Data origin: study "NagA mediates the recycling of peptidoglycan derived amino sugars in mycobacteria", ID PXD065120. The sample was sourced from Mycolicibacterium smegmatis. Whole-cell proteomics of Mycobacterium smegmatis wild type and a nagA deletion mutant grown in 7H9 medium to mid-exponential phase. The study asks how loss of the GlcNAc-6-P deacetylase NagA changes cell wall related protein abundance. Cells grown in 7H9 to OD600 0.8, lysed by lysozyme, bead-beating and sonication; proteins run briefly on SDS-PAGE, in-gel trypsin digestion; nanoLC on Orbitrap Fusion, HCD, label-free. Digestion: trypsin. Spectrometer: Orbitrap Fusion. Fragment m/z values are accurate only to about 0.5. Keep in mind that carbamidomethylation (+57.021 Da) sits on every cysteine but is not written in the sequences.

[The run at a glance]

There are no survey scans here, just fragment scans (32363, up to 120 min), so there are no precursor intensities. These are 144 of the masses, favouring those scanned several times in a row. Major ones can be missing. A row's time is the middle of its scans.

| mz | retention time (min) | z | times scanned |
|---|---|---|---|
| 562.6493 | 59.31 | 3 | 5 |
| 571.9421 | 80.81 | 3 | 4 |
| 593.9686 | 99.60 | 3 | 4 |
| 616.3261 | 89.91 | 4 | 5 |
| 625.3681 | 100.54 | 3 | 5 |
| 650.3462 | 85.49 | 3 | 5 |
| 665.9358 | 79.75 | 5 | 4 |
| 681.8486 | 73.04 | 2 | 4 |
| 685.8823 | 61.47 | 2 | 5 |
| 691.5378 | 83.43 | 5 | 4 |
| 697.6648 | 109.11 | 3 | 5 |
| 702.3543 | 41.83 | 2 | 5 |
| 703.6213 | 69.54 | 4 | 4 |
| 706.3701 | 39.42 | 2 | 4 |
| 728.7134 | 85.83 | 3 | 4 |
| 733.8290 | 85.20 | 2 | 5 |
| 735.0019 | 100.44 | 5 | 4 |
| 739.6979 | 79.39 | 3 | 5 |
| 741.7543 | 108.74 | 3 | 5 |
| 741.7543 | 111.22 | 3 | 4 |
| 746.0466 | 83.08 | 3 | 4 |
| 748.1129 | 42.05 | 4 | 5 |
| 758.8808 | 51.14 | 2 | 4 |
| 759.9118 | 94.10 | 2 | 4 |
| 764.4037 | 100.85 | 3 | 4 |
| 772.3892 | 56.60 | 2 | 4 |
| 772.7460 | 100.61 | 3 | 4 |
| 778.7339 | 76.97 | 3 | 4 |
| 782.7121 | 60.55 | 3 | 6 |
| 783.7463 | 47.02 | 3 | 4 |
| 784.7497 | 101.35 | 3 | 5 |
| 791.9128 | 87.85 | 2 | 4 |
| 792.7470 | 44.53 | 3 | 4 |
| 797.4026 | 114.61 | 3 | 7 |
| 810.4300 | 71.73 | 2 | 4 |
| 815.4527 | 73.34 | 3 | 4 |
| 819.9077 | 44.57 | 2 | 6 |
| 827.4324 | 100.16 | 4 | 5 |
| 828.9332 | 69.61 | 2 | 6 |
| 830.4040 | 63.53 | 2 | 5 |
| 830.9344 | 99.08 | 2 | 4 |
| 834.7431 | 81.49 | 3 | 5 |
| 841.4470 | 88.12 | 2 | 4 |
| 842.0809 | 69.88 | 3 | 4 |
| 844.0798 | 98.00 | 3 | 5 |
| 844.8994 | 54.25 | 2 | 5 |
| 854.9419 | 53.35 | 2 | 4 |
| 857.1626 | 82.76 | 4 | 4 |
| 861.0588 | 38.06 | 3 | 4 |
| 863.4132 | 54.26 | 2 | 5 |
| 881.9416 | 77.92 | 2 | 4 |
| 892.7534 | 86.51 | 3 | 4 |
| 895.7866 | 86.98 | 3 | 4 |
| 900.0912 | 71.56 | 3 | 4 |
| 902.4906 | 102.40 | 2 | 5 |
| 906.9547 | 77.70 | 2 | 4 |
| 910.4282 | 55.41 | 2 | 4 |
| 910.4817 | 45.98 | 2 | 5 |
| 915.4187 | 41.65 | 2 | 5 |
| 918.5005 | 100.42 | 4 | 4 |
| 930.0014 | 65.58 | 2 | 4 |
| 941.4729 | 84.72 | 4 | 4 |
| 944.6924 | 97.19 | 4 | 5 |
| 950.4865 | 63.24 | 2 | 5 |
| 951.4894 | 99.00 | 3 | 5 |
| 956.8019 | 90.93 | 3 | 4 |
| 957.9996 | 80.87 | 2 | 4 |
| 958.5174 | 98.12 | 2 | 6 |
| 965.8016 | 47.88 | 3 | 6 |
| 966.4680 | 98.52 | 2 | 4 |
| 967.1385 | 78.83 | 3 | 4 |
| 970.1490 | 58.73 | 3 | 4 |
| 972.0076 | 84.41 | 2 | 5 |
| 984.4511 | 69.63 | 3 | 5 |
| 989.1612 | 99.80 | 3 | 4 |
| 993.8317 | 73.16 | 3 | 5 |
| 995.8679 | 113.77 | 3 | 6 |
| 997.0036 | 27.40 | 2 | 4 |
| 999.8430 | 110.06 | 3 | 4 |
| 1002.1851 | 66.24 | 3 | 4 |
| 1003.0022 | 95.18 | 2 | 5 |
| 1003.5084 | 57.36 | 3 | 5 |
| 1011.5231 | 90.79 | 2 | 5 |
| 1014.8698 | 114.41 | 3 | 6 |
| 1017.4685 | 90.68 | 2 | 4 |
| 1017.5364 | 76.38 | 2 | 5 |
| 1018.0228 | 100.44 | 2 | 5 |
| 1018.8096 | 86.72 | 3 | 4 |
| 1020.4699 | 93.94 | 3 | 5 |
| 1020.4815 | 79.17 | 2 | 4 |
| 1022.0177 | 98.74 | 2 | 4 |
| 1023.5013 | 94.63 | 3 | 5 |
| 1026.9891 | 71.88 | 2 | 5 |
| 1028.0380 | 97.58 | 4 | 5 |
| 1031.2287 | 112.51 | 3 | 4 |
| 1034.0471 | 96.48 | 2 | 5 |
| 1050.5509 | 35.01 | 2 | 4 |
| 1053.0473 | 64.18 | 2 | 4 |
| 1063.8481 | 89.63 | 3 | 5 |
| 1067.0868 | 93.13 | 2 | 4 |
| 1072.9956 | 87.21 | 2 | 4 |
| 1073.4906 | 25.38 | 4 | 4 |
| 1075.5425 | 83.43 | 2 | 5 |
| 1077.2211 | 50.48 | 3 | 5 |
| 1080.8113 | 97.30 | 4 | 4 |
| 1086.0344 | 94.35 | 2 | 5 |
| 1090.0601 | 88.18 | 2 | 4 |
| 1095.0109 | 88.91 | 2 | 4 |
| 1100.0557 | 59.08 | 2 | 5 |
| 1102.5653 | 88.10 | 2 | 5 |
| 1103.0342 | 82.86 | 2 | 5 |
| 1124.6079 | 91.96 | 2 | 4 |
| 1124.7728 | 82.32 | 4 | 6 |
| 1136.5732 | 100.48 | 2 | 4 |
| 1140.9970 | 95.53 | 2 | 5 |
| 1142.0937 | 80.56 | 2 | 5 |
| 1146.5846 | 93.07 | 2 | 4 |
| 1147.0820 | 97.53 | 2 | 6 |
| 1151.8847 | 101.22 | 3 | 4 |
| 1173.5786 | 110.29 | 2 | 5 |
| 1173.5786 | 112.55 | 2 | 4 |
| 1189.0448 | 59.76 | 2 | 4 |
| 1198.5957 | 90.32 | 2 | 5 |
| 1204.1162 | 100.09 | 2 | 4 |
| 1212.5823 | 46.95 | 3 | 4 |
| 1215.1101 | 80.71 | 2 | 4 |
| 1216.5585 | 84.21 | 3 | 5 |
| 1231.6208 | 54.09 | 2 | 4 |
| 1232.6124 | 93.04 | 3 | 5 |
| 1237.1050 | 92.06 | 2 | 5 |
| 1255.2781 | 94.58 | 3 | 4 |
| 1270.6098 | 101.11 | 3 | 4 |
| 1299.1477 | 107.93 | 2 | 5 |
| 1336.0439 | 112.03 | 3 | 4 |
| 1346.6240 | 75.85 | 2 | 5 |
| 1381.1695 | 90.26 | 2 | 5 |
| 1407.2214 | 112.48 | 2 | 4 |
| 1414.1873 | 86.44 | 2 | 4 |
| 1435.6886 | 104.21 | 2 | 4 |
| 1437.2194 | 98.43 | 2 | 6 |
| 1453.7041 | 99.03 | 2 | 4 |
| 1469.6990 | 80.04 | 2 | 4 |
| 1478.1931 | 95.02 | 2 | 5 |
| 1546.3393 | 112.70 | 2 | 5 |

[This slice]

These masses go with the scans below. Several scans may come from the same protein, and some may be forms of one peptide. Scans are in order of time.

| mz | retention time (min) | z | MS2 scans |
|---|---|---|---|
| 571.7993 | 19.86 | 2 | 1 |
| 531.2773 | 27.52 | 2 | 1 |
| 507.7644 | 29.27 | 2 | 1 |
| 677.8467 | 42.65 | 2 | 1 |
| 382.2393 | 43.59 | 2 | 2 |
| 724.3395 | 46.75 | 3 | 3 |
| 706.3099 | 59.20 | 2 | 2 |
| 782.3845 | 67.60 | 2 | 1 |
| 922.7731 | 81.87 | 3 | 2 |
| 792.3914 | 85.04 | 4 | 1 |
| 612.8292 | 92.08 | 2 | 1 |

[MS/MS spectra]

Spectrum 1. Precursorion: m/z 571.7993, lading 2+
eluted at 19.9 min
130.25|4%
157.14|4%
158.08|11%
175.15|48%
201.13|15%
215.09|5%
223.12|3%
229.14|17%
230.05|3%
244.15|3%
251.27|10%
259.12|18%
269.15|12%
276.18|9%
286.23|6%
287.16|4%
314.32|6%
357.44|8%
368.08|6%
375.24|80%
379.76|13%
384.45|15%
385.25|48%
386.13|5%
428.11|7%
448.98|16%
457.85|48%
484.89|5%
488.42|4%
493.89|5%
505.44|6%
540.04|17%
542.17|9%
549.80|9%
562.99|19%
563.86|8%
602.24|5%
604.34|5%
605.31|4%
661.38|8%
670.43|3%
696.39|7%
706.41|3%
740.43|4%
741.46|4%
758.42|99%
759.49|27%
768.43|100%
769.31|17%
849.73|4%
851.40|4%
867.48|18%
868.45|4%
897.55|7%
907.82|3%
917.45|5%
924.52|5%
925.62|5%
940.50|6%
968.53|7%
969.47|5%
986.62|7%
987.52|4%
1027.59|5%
Candidates:
  VERPGGGDVTR (firm, 99%)
Source protein: Formyl-CoA:oxalate CoA-transferase (frc, I7G1A9)
Peak annotations:
157.14 y1-H2O
158.08 y1-NH3
175.15 y1
201.13 a2
229.14 b2
259.12 y2-NH3
276.18 y2
375.24 y3
379.76 y8^2+
385.25 b3
386.13 b3 iso1
448.98 y9-H2O^2+
457.85 y9^2+
562.99 precursor-H2O^2+
604.34 y6
661.38 y7
741.46 y8-NH3
758.42 y8
759.49 y8 iso1
768.43 b8
769.31 b8 iso1
867.48 b9
868.45 b9 iso1
897.55 y9-NH3
940.50 a10
968.53 b10
969.47 b10 iso1

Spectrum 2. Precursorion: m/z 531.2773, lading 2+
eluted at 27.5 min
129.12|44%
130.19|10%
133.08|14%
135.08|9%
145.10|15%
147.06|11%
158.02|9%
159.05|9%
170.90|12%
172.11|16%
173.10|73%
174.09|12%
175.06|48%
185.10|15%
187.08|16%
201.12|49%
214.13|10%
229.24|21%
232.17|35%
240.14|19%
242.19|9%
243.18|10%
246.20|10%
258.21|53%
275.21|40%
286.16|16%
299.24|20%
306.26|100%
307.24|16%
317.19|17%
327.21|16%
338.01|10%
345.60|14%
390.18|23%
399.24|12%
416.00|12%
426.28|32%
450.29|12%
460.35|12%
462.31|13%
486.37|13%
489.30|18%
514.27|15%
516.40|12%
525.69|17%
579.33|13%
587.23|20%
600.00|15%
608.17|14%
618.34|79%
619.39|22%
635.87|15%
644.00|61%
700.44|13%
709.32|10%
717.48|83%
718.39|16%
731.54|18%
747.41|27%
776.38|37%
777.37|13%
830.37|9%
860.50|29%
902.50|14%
Candidates:
  SGSIVEVDQK (firm, 99%)
Source protein: Formyl-CoA:oxalate CoA-transferase (frc, I7G1A9)
Peak annotations:
129.12 y1-H2O
145.10 b2
147.06 y1
214.13 b3-H2O
232.17 b3
258.21 y2-NH3
275.21 y2
317.19 a4
327.21 b4-H2O
390.18 y3
416.00 y7^2+
426.28 b5-H2O
489.30 y4
618.34 y5
619.39 y5 iso1
717.48 y6
718.39 y6 iso1
830.37 y7

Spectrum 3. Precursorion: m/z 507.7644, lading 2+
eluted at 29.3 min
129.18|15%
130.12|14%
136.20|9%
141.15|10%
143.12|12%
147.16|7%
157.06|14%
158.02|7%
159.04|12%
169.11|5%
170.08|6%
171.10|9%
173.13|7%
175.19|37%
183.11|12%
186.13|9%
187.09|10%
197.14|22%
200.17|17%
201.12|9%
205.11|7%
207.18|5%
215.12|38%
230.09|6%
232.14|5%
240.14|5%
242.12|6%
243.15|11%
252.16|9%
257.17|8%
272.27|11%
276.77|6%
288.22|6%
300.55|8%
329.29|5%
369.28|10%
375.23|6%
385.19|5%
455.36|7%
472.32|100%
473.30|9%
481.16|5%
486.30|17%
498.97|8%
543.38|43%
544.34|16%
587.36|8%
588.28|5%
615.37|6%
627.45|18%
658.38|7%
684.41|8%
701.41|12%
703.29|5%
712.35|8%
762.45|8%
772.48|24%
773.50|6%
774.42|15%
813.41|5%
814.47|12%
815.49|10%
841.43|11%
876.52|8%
Candidates:
  ELANDPSLR (firm, 99%)
Source protein: Formyl-CoA:oxalate CoA-transferase (frc, I7G1A9)
Peak annotations:
175.19 y1
215.12 a2
243.15 b2
288.22 y2
375.23 y3
455.36 y4-NH3
472.32 y4
473.30 y4 iso1
498.97 precursor-H2O^2+
543.38 b5
544.34 b5 iso1
587.36 y5
684.41 y6-NH3
701.41 y6
772.48 y7
773.50 y7 iso1

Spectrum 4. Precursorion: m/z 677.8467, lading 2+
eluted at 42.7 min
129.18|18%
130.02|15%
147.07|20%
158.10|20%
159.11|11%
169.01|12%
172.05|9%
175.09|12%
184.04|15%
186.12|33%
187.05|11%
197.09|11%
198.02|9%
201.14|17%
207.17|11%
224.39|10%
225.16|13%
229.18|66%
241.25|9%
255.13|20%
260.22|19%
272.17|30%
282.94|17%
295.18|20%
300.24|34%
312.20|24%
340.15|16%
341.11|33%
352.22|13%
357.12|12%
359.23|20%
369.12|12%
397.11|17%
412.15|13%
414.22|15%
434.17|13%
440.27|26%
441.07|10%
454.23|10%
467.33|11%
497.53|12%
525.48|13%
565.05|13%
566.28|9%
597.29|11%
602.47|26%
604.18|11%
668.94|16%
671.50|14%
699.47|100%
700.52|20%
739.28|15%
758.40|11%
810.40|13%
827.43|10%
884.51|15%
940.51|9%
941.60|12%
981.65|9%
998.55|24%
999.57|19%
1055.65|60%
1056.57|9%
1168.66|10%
Candidates:
  GGNAGGGGQPGWVLK (firm, 99%)
Source protein: Formyl-CoA:oxalate CoA-transferase (frc, I7G1A9)
Peak annotations:
129.18 y1-H2O
147.07 y1
159.11 imm. W
201.14 a3
229.18 b3
260.22 y2
272.17 a4
300.24 b4
340.15 b5-NH3
357.12 b5
359.23 y3
397.11 b6-NH3
414.22 b6
454.23 b7-NH3
602.47 y5
668.94 precursor-H2O^2+
699.47 y6
700.52 y6 iso1
810.40 b11
827.43 y7
884.51 y8
941.60 y9
998.55 y10
999.57 y10 iso1
1055.65 y11
1056.57 y11 iso1

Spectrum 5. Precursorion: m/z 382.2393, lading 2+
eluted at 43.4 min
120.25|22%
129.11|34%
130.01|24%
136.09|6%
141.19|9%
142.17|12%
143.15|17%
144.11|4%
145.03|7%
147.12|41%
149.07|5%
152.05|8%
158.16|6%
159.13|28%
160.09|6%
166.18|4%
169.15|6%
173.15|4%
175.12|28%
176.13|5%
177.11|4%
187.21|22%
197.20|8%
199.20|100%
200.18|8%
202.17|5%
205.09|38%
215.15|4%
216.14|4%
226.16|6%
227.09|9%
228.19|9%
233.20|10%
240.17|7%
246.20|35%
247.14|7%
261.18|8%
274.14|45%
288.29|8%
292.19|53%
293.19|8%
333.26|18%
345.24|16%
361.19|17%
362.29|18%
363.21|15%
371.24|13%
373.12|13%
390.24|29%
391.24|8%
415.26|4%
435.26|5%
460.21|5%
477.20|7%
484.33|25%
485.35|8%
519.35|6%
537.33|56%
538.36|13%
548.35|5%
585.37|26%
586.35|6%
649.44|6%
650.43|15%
Candidates:
  LIFGSVK (firm, 99%)
Source protein: Formyl-CoA:oxalate CoA-transferase (frc, I7G1A9)
Peak annotations:
129.11 y1-H2O
147.12 y1
199.20 a2
227.09 b2
246.20 y2
333.26 y3
390.24 y4
391.24 y4 iso1
519.35 y5-H2O
537.33 y5
538.36 y5 iso1
650.43 y6

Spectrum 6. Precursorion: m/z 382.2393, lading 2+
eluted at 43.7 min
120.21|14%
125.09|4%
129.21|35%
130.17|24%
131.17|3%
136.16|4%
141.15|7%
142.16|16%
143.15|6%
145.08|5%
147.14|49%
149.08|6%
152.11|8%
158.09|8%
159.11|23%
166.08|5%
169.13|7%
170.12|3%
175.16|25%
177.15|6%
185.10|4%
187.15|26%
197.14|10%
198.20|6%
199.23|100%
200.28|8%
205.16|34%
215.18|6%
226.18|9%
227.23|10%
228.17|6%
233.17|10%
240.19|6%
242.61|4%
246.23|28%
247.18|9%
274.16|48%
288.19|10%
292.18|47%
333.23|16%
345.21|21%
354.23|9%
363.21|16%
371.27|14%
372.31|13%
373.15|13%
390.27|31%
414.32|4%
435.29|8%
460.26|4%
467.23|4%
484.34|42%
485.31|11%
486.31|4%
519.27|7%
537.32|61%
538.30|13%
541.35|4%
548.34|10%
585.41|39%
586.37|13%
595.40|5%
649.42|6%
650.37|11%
The same precursor as scan 5 and at about the same time. Shared peaks include that scan's b2, y1, y2, y3, y4, y5 and y6.
Candidates:
  LIFGSVK (firm, 99%)
Source protein: Formyl-CoA:oxalate CoA-transferase (frc, I7G1A9)
Peak annotations:
120.21 imm. F
129.21 y1-H2O
147.14 y1
199.23 a2
227.23 b2
246.23 y2
333.23 y3
390.27 y4
519.27 y5-H2O
537.32 y5
538.30 y5 iso1
650.37 y6

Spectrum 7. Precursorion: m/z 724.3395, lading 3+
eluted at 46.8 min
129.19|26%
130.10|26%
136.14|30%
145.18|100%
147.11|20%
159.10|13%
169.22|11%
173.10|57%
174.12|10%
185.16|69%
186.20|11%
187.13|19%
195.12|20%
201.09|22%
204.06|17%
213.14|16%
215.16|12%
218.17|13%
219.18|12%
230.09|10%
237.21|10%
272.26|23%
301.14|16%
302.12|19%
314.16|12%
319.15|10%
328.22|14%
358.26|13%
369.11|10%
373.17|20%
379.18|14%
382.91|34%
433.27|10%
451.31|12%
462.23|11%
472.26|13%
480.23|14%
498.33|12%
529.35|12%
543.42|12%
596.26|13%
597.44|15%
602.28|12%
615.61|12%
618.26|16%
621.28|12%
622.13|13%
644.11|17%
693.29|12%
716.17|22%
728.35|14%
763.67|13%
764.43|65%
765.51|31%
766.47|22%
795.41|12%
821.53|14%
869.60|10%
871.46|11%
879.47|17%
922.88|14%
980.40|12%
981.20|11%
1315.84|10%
Candidates:
  TAEAIGHPEWAEDPAYNTAK (firm, 99%)
Source protein: Formyl-CoA:oxalate CoA-transferase (frc, I7G1A9)
Peak annotations:
130.10 y1-NH3
136.14 imm. Y
145.18 a2
147.11 y1
159.10 imm. W
173.10 b2
201.09 y2-NH3
218.17 y2
302.12 b3
319.15 y3
373.17 b4
382.91 y7^2+
433.27 y4
543.42 b6
596.26 y5
764.43 y7
765.51 y7 iso1
879.47 y8

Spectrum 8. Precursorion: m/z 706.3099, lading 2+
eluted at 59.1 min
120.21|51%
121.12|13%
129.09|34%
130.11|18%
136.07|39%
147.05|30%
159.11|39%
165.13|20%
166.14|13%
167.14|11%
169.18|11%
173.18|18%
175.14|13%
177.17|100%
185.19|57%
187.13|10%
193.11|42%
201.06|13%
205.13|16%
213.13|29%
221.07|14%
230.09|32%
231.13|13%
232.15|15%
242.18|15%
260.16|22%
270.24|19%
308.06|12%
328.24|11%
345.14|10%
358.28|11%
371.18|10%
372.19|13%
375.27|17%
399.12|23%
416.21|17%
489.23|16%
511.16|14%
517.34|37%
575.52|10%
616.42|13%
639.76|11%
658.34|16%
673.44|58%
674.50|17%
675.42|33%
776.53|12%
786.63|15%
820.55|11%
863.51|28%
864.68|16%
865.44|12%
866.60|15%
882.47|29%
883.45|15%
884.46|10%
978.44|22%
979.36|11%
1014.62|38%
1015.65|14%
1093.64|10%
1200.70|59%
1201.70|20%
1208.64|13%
Candidates:
  GFNDDSTWNDLK (firm, 99%)
Source protein: Formyl-CoA:oxalate CoA-transferase (frc, I7G1A9)
Peak annotations:
120.21 imm. F
129.09 y1-H2O
147.05 y1
159.11 imm. W
177.17 a2
187.13 b2-H2O
205.13 b2
242.18 y2-H2O
260.16 y2
358.28 y3-NH3
375.27 y3
416.21 b4-H2O
489.23 y4
658.34 y5-NH3
675.42 y5
776.53 y6
863.51 y7
864.68 y7 iso1
978.44 y8
979.36 y8 iso1
1093.64 y9

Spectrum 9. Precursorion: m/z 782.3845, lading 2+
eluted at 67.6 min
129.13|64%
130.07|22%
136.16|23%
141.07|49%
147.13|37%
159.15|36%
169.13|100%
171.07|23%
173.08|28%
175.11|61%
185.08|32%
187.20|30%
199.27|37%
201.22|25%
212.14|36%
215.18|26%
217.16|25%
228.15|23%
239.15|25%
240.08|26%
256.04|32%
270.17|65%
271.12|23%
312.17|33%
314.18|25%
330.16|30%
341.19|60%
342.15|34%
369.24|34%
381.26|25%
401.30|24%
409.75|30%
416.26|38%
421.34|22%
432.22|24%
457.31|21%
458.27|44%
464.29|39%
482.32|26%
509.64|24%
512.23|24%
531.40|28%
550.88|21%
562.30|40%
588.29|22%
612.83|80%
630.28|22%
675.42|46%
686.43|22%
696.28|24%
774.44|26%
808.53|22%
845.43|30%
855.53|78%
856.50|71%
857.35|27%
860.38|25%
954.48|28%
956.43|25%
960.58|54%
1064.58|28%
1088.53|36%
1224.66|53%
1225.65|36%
Candidates:
  VSASMQDAVLNLCR (firm, 99%)
Source protein: Formyl-CoA:oxalate CoA-transferase (frc, I7G1A9)
Peak annotations:
159.15 a2
169.13 b2-H2O
175.11 y1
187.20 b2
240.08 b3-H2O
458.27 b5-H2O
562.30 y4
675.42 y5
774.44 y6
845.43 y7
960.58 y8
1088.53 y9

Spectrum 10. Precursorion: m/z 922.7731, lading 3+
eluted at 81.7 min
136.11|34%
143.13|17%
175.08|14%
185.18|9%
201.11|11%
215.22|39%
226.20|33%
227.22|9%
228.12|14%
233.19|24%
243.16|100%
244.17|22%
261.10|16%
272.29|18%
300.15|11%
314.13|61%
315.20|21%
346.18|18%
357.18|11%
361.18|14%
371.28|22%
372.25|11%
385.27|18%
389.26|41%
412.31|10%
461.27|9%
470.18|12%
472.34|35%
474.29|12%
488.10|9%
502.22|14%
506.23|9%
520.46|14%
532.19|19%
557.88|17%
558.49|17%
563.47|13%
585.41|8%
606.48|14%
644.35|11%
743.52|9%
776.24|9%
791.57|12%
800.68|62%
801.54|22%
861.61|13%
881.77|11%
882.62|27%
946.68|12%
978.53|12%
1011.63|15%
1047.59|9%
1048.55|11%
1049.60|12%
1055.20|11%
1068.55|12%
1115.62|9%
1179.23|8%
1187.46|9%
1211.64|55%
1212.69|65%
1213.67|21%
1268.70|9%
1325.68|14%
Candidates:
  LEAVGYLEEYPQYPHGEFGDTVPR (firm, 99%)
Source protein: Formyl-CoA:oxalate CoA-transferase (frc, I7G1A9)
Peak annotations:
136.11 imm. Y
175.08 y1
215.22 a2
243.16 b2
272.29 y2
314.13 b3
371.28 y3
385.27 a4
470.18 b5
472.34 y4
557.88 y10^2+
606.48 y11^2+
644.35 y6
791.57 y7 or y14-H2O^2+
800.68 y14^2+
946.68 y16^2+
1211.64 y11

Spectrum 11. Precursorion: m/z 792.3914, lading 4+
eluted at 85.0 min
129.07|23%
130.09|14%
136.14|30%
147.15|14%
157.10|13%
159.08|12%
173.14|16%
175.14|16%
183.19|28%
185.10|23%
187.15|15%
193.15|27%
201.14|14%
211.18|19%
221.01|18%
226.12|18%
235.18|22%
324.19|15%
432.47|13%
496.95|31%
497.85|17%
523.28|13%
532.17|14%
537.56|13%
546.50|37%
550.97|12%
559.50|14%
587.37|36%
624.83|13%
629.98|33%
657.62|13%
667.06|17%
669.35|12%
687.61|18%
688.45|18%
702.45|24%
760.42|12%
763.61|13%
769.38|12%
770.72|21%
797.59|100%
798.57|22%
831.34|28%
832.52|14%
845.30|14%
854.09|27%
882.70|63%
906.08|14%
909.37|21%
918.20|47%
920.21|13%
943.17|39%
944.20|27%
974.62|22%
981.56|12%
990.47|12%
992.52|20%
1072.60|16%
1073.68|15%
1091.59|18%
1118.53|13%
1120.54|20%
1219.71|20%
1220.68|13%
Candidates:
  GAPLLGEHTDEVLAGLGYDADQIEDFHRK (firm, 99%)
Source protein: Formyl-CoA:oxalate CoA-transferase (frc, I7G1A9)
Peak annotations:
129.07 b2
136.14 imm. Y
147.15 y1
226.12 b3
587.37 y4
629.98 y10^2+
667.06 b13^2+
687.61 y11^2+
702.45 y5 or b14^2+
797.59 y13^2+
831.34 y6
832.52 y6 iso1
854.09 y14^2+
882.70 y15^2+
906.08 y24^3+
918.20 y16^2+
974.62 y17^2+
981.56 b20-H2O^2+ or y26^3+
990.47 b20^2+
1072.60 y8
1120.54 b11
1219.71 b12
1220.68 b12 iso1

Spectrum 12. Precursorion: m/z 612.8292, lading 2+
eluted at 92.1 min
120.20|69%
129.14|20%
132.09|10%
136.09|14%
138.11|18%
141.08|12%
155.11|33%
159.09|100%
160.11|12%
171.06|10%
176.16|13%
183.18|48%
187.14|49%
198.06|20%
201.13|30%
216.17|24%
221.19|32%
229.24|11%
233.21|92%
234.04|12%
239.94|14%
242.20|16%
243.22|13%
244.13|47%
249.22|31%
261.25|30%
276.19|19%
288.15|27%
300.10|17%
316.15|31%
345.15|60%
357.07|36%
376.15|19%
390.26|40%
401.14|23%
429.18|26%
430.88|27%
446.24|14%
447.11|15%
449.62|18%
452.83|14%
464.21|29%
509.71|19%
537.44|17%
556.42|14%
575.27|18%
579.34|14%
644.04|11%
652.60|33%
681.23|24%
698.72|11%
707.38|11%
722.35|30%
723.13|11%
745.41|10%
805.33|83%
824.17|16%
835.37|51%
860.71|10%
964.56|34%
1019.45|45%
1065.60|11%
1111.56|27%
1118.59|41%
Candidates:
  IFEIFGEIEK (firm, 99%)
Source protein: Formyl-CoA:oxalate CoA-transferase (frc, I7G1A9)
Peak annotations:
120.20 imm. F
129.14 y1-H2O
233.21 a2
261.25 b2
276.19 y2
288.15 y5^2+
390.26 b3
556.42 y9^2+
575.27 y5
707.38 b6
722.35 y6
835.37 y7
964.56 y8
1111.56 y9

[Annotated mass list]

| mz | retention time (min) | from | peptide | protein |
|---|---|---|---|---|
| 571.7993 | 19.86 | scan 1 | VERPGGGDVTR | frc |
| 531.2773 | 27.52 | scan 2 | SGSIVEVDQK | frc |
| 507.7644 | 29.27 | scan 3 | ELANDPSLR | frc |
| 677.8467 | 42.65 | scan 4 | GGNAGGGGQPGWVLK | frc |
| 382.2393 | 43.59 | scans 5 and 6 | LIFGSVK | frc |
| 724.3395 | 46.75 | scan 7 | TAEAIGHPEWAEDPAYNTAK | frc |
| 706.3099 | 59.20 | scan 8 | GFNDDSTWNDLK | frc |
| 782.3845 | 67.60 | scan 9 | VSASMQDAVLNLCR | frc |
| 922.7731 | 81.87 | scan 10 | LEAVGYLEEYPQYPHGEFGDTVPR | frc |
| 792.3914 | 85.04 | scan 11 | GAPLLGEHTDEVLAGLGYDADQIEDFHRK | frc |
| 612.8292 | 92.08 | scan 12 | IFEIFGEIEK | frc |

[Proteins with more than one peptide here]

- Scans 1, 2, 3, 4, 5, 6, 7, 8, 9, 10, 11 and 12: 11 peptides of Formyl-CoA:oxalate CoA-transferase (frc, I7G1A9). These scans cover residues 61-71, 144-162, 221-234, 243-281, 305-324, 330-339, 368-376, 378-387 and 410-438 of its 444 residues.